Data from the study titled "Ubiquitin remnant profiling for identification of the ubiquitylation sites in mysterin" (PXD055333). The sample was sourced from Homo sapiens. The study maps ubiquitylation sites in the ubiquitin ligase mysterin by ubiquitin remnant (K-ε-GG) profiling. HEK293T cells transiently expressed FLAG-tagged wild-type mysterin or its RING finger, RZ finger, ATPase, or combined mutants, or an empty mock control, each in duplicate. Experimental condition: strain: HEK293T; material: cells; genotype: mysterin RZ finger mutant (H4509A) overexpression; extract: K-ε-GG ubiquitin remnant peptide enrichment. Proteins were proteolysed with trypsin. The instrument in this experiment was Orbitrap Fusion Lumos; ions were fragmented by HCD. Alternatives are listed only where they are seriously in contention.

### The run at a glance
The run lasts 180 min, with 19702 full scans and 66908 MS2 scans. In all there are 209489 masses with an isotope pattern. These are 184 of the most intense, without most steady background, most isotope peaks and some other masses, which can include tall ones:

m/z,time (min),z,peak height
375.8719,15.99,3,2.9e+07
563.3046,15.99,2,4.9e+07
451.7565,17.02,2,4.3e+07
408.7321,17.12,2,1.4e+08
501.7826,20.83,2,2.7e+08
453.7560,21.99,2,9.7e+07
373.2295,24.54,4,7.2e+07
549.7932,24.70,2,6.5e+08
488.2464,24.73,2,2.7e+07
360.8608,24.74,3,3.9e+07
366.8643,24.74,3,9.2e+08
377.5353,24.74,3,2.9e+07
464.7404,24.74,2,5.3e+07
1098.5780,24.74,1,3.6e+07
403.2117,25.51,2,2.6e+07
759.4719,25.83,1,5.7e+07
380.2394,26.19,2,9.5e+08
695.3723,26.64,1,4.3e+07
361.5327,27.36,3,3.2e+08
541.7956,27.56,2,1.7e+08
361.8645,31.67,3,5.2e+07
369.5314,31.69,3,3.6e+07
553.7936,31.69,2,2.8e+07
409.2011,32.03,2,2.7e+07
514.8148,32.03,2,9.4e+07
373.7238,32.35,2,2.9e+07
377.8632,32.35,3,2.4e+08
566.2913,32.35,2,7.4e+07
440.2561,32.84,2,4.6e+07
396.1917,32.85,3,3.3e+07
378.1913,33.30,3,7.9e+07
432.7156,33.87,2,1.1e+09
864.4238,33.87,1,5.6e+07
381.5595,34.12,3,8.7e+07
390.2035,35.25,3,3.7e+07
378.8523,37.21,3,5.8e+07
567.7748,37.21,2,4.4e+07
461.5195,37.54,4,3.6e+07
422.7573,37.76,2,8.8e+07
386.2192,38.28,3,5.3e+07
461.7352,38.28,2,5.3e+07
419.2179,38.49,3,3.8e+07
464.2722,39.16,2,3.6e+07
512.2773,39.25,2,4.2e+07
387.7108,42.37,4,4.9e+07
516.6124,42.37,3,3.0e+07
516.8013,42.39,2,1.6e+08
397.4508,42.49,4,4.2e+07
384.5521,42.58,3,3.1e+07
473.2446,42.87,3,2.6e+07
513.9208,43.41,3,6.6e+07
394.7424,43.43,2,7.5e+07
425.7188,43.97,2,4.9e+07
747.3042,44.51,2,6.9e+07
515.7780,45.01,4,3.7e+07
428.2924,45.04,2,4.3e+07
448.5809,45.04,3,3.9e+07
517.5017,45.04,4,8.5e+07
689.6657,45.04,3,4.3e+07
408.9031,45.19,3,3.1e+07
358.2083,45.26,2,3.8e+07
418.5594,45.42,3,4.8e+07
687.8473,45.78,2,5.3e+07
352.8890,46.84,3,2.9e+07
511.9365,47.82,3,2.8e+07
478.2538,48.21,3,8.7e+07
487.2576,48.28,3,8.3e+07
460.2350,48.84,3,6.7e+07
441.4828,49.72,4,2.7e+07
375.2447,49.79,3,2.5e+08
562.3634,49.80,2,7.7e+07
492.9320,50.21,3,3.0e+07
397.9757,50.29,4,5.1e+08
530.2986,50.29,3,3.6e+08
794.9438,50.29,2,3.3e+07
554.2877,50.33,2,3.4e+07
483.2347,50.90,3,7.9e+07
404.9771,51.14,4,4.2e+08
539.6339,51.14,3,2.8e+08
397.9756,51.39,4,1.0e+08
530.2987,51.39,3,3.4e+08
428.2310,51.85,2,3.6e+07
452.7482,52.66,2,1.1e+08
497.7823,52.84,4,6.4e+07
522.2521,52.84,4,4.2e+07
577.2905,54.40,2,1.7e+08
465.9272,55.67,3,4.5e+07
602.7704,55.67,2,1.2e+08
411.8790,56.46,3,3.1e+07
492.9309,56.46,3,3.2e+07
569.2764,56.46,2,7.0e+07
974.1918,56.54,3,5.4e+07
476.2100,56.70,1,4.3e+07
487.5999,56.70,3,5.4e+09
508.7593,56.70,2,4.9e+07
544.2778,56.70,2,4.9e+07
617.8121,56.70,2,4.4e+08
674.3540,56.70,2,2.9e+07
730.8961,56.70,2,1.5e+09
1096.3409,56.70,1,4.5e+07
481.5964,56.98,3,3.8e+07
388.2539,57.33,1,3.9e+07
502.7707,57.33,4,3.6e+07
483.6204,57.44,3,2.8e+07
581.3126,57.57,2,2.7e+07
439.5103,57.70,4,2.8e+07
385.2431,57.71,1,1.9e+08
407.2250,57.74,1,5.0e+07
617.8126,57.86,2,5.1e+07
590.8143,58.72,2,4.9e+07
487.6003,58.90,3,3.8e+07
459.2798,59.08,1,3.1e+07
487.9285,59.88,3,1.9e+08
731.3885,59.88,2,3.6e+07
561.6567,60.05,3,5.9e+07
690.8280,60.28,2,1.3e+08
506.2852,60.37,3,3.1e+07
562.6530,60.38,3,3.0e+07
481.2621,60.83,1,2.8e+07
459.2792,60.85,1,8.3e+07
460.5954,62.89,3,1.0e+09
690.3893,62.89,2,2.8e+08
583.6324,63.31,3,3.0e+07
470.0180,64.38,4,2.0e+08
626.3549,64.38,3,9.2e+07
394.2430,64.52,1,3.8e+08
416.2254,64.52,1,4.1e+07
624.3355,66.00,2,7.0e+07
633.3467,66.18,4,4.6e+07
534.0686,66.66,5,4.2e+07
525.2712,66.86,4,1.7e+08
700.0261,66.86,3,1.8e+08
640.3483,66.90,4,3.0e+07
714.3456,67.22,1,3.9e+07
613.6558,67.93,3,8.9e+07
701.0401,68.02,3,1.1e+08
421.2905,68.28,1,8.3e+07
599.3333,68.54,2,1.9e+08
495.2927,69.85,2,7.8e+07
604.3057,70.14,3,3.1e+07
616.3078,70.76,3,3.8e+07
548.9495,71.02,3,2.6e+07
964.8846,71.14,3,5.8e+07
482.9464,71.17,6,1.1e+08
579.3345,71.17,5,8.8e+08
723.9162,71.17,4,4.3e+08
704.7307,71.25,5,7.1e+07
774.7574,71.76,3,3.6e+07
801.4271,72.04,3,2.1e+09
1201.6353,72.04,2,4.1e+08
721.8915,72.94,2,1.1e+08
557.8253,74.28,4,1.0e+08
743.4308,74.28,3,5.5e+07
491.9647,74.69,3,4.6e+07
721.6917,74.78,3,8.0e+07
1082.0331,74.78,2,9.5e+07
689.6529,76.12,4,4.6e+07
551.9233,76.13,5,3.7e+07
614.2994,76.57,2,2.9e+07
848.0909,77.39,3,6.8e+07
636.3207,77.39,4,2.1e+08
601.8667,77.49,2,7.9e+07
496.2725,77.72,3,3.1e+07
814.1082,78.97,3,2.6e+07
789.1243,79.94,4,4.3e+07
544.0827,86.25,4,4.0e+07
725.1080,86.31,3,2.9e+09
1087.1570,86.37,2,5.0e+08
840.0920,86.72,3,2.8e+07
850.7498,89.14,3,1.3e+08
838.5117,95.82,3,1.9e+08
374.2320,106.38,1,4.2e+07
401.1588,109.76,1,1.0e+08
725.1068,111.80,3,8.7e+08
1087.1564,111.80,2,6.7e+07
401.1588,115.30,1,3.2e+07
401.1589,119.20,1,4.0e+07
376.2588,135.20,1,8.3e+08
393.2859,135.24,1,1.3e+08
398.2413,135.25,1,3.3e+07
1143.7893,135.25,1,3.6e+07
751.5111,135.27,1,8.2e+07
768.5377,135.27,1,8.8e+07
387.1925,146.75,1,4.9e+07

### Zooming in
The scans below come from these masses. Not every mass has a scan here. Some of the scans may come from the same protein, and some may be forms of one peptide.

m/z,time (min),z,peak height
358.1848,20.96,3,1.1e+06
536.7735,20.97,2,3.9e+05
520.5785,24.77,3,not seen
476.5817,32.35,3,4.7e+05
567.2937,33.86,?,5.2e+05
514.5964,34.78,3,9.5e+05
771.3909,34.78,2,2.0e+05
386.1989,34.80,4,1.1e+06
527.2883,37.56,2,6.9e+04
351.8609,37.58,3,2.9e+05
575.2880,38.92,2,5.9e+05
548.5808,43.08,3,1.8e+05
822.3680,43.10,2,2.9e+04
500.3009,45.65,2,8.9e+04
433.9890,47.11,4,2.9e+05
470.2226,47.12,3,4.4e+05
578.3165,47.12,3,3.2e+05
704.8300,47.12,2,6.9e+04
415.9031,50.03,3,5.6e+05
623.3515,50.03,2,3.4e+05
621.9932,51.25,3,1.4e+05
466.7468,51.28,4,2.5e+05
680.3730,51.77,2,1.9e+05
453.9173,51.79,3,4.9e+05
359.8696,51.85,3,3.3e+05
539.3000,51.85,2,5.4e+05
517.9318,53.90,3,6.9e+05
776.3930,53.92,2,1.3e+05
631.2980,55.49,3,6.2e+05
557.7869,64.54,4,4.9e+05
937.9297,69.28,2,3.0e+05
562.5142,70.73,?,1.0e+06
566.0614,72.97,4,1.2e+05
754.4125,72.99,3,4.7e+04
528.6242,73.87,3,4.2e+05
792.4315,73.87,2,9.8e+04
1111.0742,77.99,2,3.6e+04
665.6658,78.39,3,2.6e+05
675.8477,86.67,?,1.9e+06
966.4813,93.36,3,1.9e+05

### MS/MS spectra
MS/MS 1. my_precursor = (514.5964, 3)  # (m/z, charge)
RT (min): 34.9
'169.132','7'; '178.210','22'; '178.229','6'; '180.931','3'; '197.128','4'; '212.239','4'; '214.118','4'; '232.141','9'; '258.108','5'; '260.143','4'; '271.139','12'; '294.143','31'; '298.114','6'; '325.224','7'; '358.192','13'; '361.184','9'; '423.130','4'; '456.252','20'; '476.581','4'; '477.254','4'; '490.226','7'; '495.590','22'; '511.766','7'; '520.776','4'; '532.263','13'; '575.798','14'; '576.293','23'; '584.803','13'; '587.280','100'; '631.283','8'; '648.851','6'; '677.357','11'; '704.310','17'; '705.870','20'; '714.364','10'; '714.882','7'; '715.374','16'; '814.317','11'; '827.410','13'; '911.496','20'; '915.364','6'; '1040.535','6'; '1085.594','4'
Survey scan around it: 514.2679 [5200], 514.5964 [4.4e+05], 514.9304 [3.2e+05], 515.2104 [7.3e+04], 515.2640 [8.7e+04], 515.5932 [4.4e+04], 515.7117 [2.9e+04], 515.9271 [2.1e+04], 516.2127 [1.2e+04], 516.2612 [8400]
Interpreted peaks: 232.141 = y2 +GR; 361.184 = y3 +E; 490.226 = y4 +E; 587.280 = y5 +P; 294.143 = y5++; 715.374 = y6 +K; 358.192 = y6++; 911.496 = y8 +PV; 456.252 = y8++; 1040.535 = y9 +E; 520.776 = y9++; 584.803 = y10++ +Q; 705.870 = y11++ +K(+114.04); 631.283 = b4; 827.410 = b6 +PV; 511.766 = y9-H2O++; 575.798 = y10-H2O++; 576.293 = y10-NH3++; 169.132 = internal PV-CO; 197.128 = internal PV; 258.108 = internal QE; 325.224 = internal PVK
Sequence: MK(+114.04)QEPVKPEEGR
Conf.: high

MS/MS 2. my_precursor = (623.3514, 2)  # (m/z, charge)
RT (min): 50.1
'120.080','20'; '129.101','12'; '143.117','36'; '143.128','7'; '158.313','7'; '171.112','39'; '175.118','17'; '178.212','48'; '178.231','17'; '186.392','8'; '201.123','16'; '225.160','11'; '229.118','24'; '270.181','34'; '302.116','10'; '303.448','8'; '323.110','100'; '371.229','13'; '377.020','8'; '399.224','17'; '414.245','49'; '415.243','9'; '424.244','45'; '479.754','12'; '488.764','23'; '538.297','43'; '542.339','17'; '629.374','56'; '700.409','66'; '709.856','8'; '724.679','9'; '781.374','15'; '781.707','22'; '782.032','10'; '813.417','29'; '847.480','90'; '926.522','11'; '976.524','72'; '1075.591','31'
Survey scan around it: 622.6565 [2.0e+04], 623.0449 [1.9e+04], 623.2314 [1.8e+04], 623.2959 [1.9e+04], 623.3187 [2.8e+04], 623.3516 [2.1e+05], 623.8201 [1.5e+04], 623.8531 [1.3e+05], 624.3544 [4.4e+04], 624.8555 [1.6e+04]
Interpreted peaks: 175.118 = y1 +R; 414.245 = y4 +PAA; 542.339 = y5 +K; 629.374 = y6 +S; 700.409 = y7 +A; 847.480 = y8 +F; 424.244 = y8++; 976.524 = y9 +E; 488.764 = y9++; 1075.591 = y10 +V; 538.297 = y10++; 171.112 = b2 +GI; 270.181 = b3 +V; 399.224 = b4 +E; 415.243 = y8-H2O++; 479.754 = y9-H2O++; 143.117 = a2; 371.229 = a4; 201.123 = internal VE-CO; 229.118 = internal VE; 120.080 = imm F
Sequence: GIVEFASKPAAR
Conf.: high

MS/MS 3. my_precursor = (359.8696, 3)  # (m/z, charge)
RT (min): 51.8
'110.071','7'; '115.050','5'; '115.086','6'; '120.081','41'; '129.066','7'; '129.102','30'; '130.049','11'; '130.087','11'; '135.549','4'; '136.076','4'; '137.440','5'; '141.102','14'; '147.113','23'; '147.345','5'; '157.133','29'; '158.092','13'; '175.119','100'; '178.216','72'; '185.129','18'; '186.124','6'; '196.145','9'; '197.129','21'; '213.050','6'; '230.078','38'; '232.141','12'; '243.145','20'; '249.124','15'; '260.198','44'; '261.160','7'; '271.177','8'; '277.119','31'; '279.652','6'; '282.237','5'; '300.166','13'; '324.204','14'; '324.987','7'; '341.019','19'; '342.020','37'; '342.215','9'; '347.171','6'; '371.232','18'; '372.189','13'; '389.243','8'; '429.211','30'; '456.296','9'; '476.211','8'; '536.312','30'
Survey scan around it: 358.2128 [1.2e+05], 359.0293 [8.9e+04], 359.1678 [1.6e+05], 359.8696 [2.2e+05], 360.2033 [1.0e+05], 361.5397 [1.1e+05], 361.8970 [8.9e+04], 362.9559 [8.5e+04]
Interpreted peaks: 147.113 = y1 +K; 260.198 = y2 +L; 389.243 = y3 +E; 536.312 = y4 +F; 300.166 = b2 +K(+114.04)G; 429.211 = b3 +E; 129.102 = y1-H2O; 130.087 = y1-NH3; 371.232 = y3-H2O; 120.081 = imm F
Sequence: K(+114.04)GEIFELK
Conf.: high

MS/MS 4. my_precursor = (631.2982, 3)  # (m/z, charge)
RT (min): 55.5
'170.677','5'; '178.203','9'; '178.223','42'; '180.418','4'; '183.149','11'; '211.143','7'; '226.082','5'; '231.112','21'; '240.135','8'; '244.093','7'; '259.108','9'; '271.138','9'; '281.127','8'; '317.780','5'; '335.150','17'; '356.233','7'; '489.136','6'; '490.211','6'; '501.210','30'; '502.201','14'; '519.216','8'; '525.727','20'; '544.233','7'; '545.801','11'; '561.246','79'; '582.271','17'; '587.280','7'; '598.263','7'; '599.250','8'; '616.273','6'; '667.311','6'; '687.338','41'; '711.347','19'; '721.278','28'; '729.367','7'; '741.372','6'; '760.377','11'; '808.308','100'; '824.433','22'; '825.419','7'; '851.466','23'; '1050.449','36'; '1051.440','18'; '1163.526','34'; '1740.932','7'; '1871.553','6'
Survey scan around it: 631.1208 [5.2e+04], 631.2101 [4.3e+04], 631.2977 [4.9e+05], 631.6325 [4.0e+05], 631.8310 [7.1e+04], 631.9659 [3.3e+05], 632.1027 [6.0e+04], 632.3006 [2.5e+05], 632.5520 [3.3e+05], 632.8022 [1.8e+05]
Interpreted peaks: 335.150 = y2 +C(+57.02)R; 561.246 = y4 +PE; 281.127 = y4++; 721.278 = y5 +C(+57.02); 808.308 = y6 +S; 1050.449 = y7 +K(+114.04); 525.727 = y7++; 1163.526 = y8 +I; 582.271 = y8++; 687.338 = y10++ +PI; 519.216 = b4; 616.273 = b5 +P; 259.108 = b2-NH3; 501.210 = b4-H2O; 598.263 = b5-H2O; 599.250 = b5-NH3; 711.347 = b6-H2O; 824.433 = b7-H2O; 825.419 = b7-NH3; 183.149 = internal PI-CO; 211.143 = internal PI; 226.082 = internal EN-H2O; 244.093 = internal EN; 356.233 = internal IK(+114.04); 490.211 = internal K(+114.04)SC(+57.02)
Sequence: QFENPIIK(+114.04)SC(+57.02)PEC(+57.02)R
Conf.: high

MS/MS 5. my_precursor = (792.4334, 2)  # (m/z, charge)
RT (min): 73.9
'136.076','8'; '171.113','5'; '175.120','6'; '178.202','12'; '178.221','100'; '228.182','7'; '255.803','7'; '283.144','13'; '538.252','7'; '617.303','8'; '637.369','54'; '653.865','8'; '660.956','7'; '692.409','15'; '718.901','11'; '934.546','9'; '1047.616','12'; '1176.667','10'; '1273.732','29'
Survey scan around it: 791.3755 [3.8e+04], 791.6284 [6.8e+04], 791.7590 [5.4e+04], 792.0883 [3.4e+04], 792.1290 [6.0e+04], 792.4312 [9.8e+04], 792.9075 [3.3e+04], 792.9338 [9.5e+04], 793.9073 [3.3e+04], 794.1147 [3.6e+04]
Interpreted peaks: 175.120 = y1 +R; 692.409 = y6; 934.546 = y7 +K(+114.04); 1047.616 = y8 +L; 1176.667 = y9 +E; 1273.732 = y10 +P; 637.369 = y10++; 718.901 = y11++ +Y; 283.144 = a2; 171.113 = internal AV; 136.076 = imm Y
Sequence: FYPELK(+114.04)LAYAVR
Conf.: high

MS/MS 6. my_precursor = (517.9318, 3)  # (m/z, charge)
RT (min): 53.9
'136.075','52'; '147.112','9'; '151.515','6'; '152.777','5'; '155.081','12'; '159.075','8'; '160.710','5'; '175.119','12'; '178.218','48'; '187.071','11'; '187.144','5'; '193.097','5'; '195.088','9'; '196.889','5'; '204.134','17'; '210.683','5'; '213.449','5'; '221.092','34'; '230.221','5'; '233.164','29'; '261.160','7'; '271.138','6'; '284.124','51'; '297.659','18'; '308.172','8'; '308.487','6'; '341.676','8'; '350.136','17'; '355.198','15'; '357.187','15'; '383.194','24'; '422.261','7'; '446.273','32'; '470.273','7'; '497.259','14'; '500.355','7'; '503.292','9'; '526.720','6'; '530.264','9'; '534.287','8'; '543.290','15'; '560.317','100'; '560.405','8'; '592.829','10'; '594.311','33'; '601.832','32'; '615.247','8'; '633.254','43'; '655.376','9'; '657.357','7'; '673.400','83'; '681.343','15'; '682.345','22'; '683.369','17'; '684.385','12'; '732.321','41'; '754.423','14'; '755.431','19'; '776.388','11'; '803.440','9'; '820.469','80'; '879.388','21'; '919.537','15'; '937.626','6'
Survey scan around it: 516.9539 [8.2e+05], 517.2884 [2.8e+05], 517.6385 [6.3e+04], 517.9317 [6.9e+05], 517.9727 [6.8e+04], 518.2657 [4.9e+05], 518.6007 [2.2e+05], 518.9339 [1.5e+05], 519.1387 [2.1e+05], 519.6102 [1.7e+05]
Interpreted peaks: 147.112 = y1 +K; 204.134 = y2 +G; 446.273 = y3 +K(+114.04); 560.317 = y4 +N; 673.400 = y5 +I; 820.469 = y6 +F; 919.537 = y7 +V; 601.832 = y10++ +PGE; 221.092 = b2 +YG; 350.136 = b3 +E; 633.254 = b6 +PGE; 732.321 = b7 +V; 879.388 = b8 +F; 543.290 = y4-NH3; 803.440 = y6-NH3; 592.829 = y10-H2O++; 615.247 = b6-H2O; 193.097 = a2; 155.081 = internal PG; 159.075 = internal GE-CO; 187.071 = internal GE; 233.164 = internal FI-CO; 261.160 = internal FI; 284.124 = internal GEP; 357.187 = internal NK(+114.04); 383.194 = internal PGEV; 470.273 = internal INK(+114.04); 530.264 = internal PGEVF; 136.075 = imm Y
Sequence: YGEPGEVFINK(+114.04)GK
Conf.: high
Probably co-isolated: GHLLYVALSPGQHR (3+), giving 175.119 = y1; 195.088 = b2; 308.172 = b3; 497.259 = y4; 594.311 = y5; 681.343 = y6; 754.423 = b7

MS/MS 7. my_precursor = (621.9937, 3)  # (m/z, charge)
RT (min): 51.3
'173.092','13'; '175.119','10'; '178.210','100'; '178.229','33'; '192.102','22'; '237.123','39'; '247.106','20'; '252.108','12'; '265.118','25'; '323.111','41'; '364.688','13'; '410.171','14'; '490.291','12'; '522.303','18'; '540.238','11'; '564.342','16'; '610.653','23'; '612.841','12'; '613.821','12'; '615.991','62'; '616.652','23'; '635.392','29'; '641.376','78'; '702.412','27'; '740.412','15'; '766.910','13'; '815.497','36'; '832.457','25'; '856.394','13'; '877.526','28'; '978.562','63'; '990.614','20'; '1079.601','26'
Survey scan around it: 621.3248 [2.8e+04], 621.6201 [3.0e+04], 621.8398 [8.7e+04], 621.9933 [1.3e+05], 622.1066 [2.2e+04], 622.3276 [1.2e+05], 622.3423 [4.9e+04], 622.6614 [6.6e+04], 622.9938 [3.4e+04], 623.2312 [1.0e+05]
Interpreted peaks: 175.119 = y1 +R; 522.303 = y4 +FVT; 635.392 = y5 +L; 877.526 = y6 +K(+114.04); 990.614 = y7 +L; 564.342 = y8++ +H; 641.376 = y10++ +PG; 832.457 = y13++ +MNH; 173.092 = a2; 615.991 = precursor-H2O+++
Sequence: EAMNHPGHLK(+114.04)LFVTR
Conf.: high

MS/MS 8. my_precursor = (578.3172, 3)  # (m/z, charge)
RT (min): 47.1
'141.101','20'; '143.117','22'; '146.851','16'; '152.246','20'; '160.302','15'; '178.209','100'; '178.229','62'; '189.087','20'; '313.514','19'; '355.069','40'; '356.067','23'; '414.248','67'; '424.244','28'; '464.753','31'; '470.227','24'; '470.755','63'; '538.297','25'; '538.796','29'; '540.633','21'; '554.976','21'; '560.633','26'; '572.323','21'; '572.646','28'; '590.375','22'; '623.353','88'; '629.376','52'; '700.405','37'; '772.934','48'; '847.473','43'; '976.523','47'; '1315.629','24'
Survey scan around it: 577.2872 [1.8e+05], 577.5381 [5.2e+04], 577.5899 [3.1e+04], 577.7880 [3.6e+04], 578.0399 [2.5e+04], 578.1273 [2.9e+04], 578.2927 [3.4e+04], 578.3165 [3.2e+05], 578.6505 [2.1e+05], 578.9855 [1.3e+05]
Compared with scan 2, this peptide measures about 487.24 Da heavier. The peaks in common include that scan's y4, y6, y7, y8, y8++, y9 and y10++.
Interpreted peaks: 414.248 = y4; 629.376 = y6 +SK; 700.405 = y7 +A; 847.473 = y8 +F; 424.244 = y8++; 976.523 = y9 +E; 538.297 = y10++ +V; 623.353 = y12++ +GI; 772.934 = y14++ +GK(+114.04); 189.087 = b2 +ST; 572.646 = precursor-NH3+++; 538.796 = y10++ isotope
Sequence: STGK(+114.04)GIVEFASKPAAR
Conf.: high

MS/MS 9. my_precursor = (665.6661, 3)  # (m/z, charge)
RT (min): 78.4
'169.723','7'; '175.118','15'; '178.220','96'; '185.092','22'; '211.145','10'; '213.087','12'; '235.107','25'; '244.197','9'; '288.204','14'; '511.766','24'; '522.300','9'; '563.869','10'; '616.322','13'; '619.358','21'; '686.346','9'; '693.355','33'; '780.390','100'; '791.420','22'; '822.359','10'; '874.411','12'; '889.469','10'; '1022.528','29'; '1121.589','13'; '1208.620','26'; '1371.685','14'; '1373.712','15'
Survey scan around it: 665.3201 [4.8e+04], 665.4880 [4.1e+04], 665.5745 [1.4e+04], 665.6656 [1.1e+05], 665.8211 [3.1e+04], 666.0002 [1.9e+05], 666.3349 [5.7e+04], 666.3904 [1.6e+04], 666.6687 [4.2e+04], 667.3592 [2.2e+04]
Interpreted peaks: 175.118 = y1 +R; 288.204 = y2 +L; 693.355 = y5 +FEE; 780.390 = y6 +S; 1022.528 = y7 +K(+114.04); 511.766 = y7++; 1121.589 = y8 +V; 1208.620 = y9 +S; 1371.685 = y10 +Y; 686.346 = y10++; 791.420 = y12++ +PL; 213.087 = b2 +DP; 874.411 = b8; 185.092 = a2; 211.145 = internal PL; 235.107 = internal SF
Sequence: DPNSPLYSVK(+114.04)SFEELR
Conf.: high

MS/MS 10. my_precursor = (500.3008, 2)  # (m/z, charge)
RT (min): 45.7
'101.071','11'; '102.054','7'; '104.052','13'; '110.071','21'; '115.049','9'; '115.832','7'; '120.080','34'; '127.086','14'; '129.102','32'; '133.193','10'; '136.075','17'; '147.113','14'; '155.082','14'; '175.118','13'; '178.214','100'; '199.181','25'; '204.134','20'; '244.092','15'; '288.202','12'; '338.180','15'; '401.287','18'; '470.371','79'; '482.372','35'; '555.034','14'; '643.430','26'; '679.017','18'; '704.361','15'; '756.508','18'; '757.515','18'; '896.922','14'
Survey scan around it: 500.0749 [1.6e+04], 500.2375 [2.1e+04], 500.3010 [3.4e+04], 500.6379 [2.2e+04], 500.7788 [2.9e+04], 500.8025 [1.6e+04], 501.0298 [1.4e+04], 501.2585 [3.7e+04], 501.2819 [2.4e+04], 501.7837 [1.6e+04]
Interpreted peaks: 175.118 = y1 +R; 288.202 = y2 +L; 401.287 = y3 +L; 643.430 = y4 +K(+114.04); 756.508 = y5 +I; 244.092 = b2 +NE; 102.054 = imm E
Sequence: NEIK(+114.04)LLR
Conf.: fairly high
Could also be: NELK(+114.04)ILR, very low

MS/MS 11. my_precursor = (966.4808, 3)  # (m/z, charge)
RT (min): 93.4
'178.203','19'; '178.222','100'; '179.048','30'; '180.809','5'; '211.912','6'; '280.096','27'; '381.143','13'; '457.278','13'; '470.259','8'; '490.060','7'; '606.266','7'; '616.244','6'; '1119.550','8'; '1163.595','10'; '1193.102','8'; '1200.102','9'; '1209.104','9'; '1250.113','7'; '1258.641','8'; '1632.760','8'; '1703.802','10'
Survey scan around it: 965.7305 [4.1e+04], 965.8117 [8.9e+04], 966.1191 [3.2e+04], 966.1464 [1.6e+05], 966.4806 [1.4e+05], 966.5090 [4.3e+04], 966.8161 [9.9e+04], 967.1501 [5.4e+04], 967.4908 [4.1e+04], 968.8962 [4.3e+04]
Interpreted peaks: -
Sequence: not identified

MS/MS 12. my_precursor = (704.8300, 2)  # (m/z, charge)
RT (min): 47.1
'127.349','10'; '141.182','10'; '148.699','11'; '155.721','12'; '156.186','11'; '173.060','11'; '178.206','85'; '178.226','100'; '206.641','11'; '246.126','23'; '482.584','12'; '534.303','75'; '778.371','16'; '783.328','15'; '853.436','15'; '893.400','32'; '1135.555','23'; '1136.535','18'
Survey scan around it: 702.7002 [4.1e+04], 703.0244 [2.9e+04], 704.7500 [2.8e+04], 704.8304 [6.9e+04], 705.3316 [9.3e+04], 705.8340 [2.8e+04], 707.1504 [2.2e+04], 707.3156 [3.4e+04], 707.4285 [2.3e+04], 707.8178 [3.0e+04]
Interpreted peaks: 534.303 = y4; 778.371 = y6 +ED; 893.400 = y7 +D; 1135.555 = y8 +K(+114.04); 246.126 = a2
Sequence: C(+57.02)LK(+114.04)DEDPYVR
Conf.: fairly high

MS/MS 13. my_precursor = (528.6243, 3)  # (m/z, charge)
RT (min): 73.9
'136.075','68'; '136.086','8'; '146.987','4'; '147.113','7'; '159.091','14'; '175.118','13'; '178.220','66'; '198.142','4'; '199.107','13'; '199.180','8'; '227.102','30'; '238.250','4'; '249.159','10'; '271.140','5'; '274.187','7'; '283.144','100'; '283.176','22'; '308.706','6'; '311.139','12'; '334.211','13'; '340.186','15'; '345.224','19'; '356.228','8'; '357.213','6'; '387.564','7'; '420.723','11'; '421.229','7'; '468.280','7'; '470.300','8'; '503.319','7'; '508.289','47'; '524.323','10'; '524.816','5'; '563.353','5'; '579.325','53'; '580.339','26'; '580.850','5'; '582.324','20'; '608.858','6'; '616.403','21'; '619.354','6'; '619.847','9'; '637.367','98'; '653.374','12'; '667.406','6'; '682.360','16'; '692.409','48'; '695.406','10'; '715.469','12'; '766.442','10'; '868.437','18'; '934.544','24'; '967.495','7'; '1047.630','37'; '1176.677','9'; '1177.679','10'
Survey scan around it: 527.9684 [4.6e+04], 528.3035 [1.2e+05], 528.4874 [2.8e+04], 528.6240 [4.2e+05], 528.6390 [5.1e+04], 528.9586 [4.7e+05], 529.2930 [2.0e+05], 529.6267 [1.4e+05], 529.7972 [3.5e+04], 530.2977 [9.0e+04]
The same neutral mass as scan 5, in a different charge state and at about the same time. Recurring here: that scan's y1, y6, y7, y8, y9 and y10++.
Interpreted peaks: 175.118 = y1 +R; 274.187 = y2 +V; 345.224 = y3 +A; 508.289 = y4 +Y; 579.325 = y5 +A; 692.409 = y6 +L; 934.544 = y7 +K(+114.04); 1047.630 = y8 +L; 524.323 = y8++; 1176.677 = y9 +E; 637.367 = y10++ +P; 311.139 = b2 +FY; 283.144 = a2; 199.107 = internal PE-CO; 227.102 = internal PE; 340.186 = internal PEL; 356.228 = internal LK(+114.04); 582.324 = internal PELK(+114.04); 695.406 = internal PELK(+114.04)L; 766.442 = internal PELK(+114.04)LA; 136.075 = imm Y; 1177.679 = y9 isotope
Sequence: FYPELK(+114.04)LAYAVR
Conf.: high

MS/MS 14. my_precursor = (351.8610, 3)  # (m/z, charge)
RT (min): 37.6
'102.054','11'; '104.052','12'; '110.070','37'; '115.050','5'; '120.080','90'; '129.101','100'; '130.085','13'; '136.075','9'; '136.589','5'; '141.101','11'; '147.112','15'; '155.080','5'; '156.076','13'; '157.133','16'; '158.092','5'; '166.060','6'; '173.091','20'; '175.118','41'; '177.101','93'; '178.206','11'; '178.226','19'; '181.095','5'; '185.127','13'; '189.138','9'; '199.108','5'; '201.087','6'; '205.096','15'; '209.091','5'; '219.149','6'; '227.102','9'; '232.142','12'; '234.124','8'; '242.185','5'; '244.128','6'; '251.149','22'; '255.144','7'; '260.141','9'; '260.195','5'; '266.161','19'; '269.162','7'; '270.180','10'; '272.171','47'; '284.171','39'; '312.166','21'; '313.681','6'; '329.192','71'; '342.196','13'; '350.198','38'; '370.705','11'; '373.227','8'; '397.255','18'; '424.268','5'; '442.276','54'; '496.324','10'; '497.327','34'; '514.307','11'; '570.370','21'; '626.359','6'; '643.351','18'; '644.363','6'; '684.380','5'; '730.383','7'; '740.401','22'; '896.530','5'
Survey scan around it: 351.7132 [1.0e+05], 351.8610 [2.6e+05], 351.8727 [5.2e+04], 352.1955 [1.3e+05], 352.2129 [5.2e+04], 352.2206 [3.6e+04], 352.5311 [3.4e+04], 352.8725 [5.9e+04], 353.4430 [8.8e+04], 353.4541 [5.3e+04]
Interpreted peaks: 175.118 = y1 +R; 272.171 = y2 +P; 136.589 = y2++; 514.307 = y3 +K(+114.04); 643.351 = y4 +E; 740.401 = y5 +P; 370.705 = y5++; 185.127 = b2 +LA; 158.092 = y1-NH3; 255.144 = y2-NH3; 157.133 = a2; 102.054 = imm E
Sequence: LAEPEK(+114.04)PR
Conf.: high

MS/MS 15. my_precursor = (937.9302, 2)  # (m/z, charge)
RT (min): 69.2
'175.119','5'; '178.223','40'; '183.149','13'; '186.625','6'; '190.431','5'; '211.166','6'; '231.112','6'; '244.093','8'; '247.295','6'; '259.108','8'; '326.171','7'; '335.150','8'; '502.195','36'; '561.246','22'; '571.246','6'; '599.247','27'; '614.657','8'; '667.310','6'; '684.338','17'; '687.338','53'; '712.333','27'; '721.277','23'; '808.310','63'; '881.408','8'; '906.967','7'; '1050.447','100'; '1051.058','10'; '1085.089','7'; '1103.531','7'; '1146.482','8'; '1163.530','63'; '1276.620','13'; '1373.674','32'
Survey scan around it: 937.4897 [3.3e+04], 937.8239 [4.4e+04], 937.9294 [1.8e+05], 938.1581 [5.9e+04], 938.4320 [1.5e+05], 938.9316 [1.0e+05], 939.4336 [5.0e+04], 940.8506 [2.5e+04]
Compared with scan 4, this peptide measures about 17.03 Da lighter. The peaks in common include that scan's y2, y4, y5, y6, y7, y8 and y10++. Shifted by that mass: scan 4's b4 to 502.195, b5 to 599.247.
Interpreted peaks: 175.119 = y1 +R; 335.150 = y2 +C(+57.02); 561.246 = y4 +PE; 721.277 = y5 +C(+57.02); 808.310 = y6 +S; 1050.447 = y7 +K(+114.04); 1163.530 = y8 +I; 1276.620 = y9 +I; 1373.674 = y10 +P; 687.338 = y10++; 259.108 = b2 +(-17.03)-QF; 502.195 = b4 +EN; 599.247 = b5 +P; 712.333 = b6 +I; 231.112 = a2; 684.338 = a6; 244.093 = internal EN
Sequence: (-17.03)-QFENPIIK(+114.04)SC(+57.02)PEC(+57.02)R
Conf.: high

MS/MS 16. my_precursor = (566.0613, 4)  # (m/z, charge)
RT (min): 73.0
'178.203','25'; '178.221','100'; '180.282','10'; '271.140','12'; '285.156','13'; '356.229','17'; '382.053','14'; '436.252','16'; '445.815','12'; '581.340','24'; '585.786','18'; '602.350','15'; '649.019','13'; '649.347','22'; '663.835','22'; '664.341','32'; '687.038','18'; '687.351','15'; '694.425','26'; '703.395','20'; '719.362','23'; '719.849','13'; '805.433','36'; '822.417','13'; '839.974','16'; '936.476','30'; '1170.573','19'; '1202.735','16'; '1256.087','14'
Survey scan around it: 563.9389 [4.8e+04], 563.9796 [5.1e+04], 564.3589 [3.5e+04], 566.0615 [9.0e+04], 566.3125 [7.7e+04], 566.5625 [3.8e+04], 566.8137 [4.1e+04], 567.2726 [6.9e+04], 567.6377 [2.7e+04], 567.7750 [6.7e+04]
Interpreted peaks: 805.433 = y7; 936.476 = y8 +M; 1170.573 = y10 +YA; 585.786 = y10++; 663.835 = y12++ +GV; 356.229 = b2 +LK(+114.04); 581.340 = b4 +PQ; 694.425 = b5 +L; 436.252 = b3-NH3; 285.156 = internal QGV; 664.341 = y12++ isotope
Sequence: LK(+114.04)PQLLQGVYAMGFNRPSK
Conf.: fairly high

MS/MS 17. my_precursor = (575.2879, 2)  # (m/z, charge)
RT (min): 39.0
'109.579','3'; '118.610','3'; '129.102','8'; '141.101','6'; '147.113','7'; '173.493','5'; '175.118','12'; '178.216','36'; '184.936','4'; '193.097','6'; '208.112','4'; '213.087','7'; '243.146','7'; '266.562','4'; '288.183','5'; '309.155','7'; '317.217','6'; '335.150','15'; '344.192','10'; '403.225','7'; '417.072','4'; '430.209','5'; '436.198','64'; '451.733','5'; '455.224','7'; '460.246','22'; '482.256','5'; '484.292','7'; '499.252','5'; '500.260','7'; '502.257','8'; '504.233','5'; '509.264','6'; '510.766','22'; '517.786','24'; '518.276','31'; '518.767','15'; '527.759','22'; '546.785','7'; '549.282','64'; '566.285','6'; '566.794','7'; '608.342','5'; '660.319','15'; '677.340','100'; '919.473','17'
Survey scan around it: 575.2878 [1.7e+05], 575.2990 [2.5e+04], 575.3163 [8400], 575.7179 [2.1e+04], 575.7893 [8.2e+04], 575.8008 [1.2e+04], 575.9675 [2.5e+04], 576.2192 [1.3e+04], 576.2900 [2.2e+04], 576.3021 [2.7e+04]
Interpreted peaks: 175.118 = y1 +R; 335.150 = y2 +C(+57.02); 436.198 = y3 +T; 549.282 = y4 +I; 677.340 = y5 +Q; 919.473 = y6 +K(+114.04); 460.246 = y6++; 510.766 = y7++ +T; 660.319 = y5-NH3; 451.733 = y6-NH3++; 502.257 = y7-NH3++; 213.087 = b2-H2O; 455.224 = b3-H2O; 566.285 = precursor-H2O++; 344.192 = internal TK(+114.04); 484.292 = internal K(+114.04)QI
Sequence: (+42.01)-STK(+114.04)QITC(+57.02)R
Conf.: high

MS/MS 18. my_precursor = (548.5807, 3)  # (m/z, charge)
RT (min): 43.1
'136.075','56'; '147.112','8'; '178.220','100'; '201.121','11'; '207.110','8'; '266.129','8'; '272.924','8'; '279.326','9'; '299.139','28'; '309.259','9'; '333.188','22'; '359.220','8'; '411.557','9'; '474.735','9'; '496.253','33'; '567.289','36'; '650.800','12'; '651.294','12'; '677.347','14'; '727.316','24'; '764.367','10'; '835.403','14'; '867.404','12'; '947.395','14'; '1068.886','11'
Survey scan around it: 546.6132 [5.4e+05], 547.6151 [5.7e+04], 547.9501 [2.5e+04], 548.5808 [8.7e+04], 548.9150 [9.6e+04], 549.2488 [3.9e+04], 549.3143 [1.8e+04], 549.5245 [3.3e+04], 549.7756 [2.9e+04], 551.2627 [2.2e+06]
Interpreted peaks: 333.188 = y3 +GTR; 496.253 = y4 +Y; 567.289 = y5 +A; 727.316 = y6 +C(+57.02); 947.395 = y8 +GY; 650.800 = y10-NH3++; 299.139 = a2; 136.075 = imm Y
Sequence: YYQK(+114.04)GYC(+57.02)AYGTR
Conf.: fairly high

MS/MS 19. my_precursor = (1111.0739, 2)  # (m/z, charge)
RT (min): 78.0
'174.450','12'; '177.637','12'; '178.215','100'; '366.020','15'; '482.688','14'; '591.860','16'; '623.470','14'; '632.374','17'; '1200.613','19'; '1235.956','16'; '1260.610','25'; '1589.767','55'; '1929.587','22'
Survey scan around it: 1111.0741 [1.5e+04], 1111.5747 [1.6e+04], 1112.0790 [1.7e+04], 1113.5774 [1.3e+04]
Interpreted peaks: 1200.613 = y11; 1589.767 = y14 +PEY; 632.374 = b4
Sequence: YK(+114.04)LLPEYPGVLSDVQEEK
Conf.: low

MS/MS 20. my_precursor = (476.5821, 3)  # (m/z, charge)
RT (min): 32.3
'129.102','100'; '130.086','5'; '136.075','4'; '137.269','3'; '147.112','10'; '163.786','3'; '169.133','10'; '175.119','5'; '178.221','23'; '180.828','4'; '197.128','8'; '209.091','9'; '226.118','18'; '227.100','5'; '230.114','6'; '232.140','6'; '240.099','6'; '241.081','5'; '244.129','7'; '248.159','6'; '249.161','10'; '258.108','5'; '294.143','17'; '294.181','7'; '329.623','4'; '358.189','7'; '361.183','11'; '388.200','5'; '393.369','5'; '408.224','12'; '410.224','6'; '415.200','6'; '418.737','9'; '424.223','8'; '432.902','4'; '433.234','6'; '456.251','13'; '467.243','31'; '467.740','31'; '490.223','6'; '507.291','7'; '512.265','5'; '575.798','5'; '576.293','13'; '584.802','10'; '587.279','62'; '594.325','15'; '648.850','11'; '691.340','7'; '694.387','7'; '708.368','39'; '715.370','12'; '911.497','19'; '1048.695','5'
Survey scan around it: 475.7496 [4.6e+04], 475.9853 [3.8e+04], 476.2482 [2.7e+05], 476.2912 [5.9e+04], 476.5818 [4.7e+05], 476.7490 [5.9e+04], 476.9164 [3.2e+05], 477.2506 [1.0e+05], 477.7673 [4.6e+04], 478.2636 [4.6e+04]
Compared with scan 1, this peptide measures about 114.04 Da lighter. Shared peaks include scan 1's y4, y5, y5++, y6, y6++, y8, y8++ and y10++. Moved by the same mass, divided by the ion's charge: scan 1's y11++ to 648.850.
Interpreted peaks: 175.119 = y1 +R; 232.140 = y2 +G; 361.183 = y3 +E; 490.223 = y4 +E; 587.279 = y5 +P; 294.143 = y5++; 715.370 = y6 +K; 358.189 = y6++; 911.497 = y8 +PV; 456.251 = y8++; 584.802 = y10++ +QE; 648.850 = y11++ +K; 432.902 = y11+++; 388.200 = b3 +MKQ; 512.265 = y9-NH3++; 575.798 = y10-H2O++; 576.293 = y10-NH3++; 433.234 = y11+++ isotope
Sequence: MKQEPVKPEEGR
Conf.: high

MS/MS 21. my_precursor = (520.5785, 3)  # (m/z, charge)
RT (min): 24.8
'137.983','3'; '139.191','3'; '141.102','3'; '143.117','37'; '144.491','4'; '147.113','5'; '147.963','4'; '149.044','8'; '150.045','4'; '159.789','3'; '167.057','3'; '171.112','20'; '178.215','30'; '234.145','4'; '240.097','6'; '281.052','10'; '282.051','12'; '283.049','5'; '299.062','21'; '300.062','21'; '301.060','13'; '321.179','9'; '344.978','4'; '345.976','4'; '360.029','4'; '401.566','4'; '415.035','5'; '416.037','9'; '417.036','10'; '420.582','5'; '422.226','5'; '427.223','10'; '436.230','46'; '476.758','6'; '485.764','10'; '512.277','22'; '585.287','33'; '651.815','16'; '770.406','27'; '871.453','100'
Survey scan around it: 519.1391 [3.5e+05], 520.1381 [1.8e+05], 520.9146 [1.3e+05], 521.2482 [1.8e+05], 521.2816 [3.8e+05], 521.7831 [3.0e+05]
Interpreted peaks: -
Sequence: unidentified

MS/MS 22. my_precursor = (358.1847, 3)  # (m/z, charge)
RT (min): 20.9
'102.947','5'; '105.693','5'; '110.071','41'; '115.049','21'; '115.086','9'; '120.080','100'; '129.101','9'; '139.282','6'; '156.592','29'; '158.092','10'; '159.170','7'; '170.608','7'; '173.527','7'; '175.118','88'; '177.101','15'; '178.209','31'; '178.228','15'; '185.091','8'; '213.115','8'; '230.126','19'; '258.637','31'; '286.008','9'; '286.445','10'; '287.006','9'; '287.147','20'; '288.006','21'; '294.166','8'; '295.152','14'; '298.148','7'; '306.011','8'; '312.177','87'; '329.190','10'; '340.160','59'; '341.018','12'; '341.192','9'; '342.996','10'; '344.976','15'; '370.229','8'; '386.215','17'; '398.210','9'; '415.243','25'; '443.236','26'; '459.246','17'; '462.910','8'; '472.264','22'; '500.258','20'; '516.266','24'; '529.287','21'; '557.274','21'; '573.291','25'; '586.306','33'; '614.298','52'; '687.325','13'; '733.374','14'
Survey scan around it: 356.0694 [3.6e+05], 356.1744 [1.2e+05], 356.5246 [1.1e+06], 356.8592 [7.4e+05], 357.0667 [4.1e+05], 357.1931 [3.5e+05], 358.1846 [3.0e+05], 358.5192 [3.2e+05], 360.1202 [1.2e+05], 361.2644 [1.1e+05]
Interpreted peaks: 175.118 = y1 +R; 312.177 = y2 +H; 156.592 = y2++; 459.246 = y3 +F; 230.126 = y3++; 516.266 = y4 +G; 258.637 = y4++; 573.291 = y5 +G; 287.147 = y5++; 687.325 = y7 +GG; 329.190 = b3 +SR(+28.03)G; 386.215 = b4 +G; 443.236 = b5 +G; 500.258 = b6 +G; 557.274 = b7 +G; 614.298 = b8 +G; 158.092 = y1-NH3; 294.166 = y2-H2O; 295.152 = y2-NH3; 213.115 = b5-H2O++; 415.243 = a5; 472.264 = a6; 586.306 = a8; 115.049 = internal GG; 110.071 = imm H; 120.080 = imm F
Sequence: SR(+28.03)GGGGGGFHR
Conf.: fairly high

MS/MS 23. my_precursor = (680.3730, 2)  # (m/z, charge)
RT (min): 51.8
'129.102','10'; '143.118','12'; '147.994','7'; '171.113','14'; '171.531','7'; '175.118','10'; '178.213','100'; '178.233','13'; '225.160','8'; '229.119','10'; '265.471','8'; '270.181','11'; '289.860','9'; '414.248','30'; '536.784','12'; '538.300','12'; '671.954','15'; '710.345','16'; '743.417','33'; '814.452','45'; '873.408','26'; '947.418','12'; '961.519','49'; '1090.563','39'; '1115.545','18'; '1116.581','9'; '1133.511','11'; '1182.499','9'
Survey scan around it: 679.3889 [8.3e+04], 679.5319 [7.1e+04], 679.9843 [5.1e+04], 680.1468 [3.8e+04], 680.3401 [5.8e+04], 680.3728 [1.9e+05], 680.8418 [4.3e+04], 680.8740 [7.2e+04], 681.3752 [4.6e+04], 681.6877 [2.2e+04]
Against scan 2, this peptide measures about 114.04 Da heavier. The peaks in common include that scan's b2, b3, y1 and y4. Shifted by that mass: that scan's y6 to 743.417, y7 to 814.452, y8 to 961.519, y9 to 1090.563.
Interpreted peaks: 175.118 = y1 +R; 414.248 = y4 +PAA; 743.417 = y6 +SK(+114.04); 814.452 = y7 +A; 961.519 = y8 +F; 1090.563 = y9 +E; 171.113 = b2 +GI; 270.181 = b3 +V; 536.784 = y9-H2O++; 143.118 = a2; 229.119 = internal VE
Sequence: GIVEFASK(+114.04)PAAR
Conf.: high

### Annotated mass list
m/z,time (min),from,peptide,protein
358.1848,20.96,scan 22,SR(+28.03)GGGGGGFHR,SFPQ
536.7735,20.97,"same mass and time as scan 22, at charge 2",SR(+28.03)GGGGGGFHR,SFPQ
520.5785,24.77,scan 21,not assigned,-
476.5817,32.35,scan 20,MKQEPVKPEEGR,RHOA
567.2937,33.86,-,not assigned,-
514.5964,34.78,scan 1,MK(+114.04)QEPVKPEEGR,RHOA
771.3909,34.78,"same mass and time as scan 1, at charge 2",MK(+114.04)QEPVKPEEGR,RHOA
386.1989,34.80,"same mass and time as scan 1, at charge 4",MK(+114.04)QEPVKPEEGR,RHOA
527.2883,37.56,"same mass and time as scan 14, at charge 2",LAEPEK(+114.04)PR,MKRN2
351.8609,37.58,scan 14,LAEPEK(+114.04)PR,MKRN2
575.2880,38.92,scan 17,(+42.01)-STK(+114.04)QITC(+57.02)R,MKRN2
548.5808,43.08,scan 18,YYQK(+114.04)GYC(+57.02)AYGTR,MKRN2
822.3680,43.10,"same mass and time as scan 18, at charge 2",YYQK(+114.04)GYC(+57.02)AYGTR,MKRN2
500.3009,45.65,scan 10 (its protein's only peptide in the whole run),NEIK(+114.04)LLR,IGHMBP2 (or a close relative) (rests on one peptide)
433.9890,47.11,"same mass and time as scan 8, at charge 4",STGK(+114.04)GIVEFASKPAAR,SFPQ
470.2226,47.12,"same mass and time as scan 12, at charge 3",C(+57.02)LK(+114.04)DEDPYVR,AP1B1 (or a close relative)
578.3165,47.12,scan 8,STGK(+114.04)GIVEFASKPAAR,SFPQ
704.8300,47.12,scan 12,C(+57.02)LK(+114.04)DEDPYVR,AP1B1 (or a close relative)
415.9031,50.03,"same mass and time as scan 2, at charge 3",GIVEFASKPAAR,SFPQ
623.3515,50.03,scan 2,GIVEFASKPAAR,SFPQ
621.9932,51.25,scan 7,EAMNHPGHLK(+114.04)LFVTR,DHFR
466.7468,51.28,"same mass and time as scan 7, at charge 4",EAMNHPGHLK(+114.04)LFVTR,DHFR
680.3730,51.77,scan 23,GIVEFASK(+114.04)PAAR,SFPQ
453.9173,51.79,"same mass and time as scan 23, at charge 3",GIVEFASK(+114.04)PAAR,SFPQ
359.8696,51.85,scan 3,K(+114.04)GEIFELK,AP1B1 (or a close relative)
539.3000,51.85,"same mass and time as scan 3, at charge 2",K(+114.04)GEIFELK,AP1B1 (or a close relative)
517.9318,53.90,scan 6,YGEPGEVFINK(+114.04)GK,SFPQ
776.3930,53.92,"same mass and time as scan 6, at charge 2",YGEPGEVFINK(+114.04)GK,SFPQ
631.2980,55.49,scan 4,QFENPIIK(+114.04)SC(+57.02)PEC(+57.02)R,MKRN2
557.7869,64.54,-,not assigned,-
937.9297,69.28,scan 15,(-17.03)-QFENPIIK(+114.04)SC(+57.02)PEC(+57.02)R,MKRN2
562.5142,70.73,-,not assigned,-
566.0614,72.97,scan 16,LK(+114.04)PQLLQGVYAMGFNRPSK,DDX19A (or a close relative)
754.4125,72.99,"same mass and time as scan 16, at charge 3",LK(+114.04)PQLLQGVYAMGFNRPSK,DDX19A (or a close relative)
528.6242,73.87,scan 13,FYPELK(+114.04)LAYAVR,DDX19A (or a close relative)
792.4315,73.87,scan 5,FYPELK(+114.04)LAYAVR,DDX19A (or a close relative)
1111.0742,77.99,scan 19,YK(+114.04)LLPEYPGVLSDVQEEK (uncertain),"DHFR, if the peptide is right"
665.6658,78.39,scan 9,DPNSPLYSVK(+114.04)SFEELR,DDX19A (or a close relative)
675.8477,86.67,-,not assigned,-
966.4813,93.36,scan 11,not assigned,-

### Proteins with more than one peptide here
- Scans 2, 6, 8, 22 and 23: 4 peptides of Splicing factor, proline- and glutamine-rich (SFPQ, P23246). These scans cover residues 8-18, 320-332 and 410-425 of its 707 residues.
- Scans 3 and 12: 2 peptides of AP-1 complex subunit beta-1 (AP1B1, Q10567). These scans cover residues 12-19 and 129-138 of its 949 residues. Each could also come from a close relative.
- Scans 4, 14, 15, 17 and 18: 4 peptides of E3 ubiquitin-protein ligase makorin-2 (MKRN2, Q9H000). These scans cover residues 2-9, 39-50, 279-292 and 354-361 of its 416 residues.
- Scans 5, 9, 13 and 16: 3 peptides of ATP-dependent RNA helicase DDX19A (DDX19A, Q9NUU7). These scans cover residues 82-116 and 187-198 of its 478 residues. Each could also come from a close relative.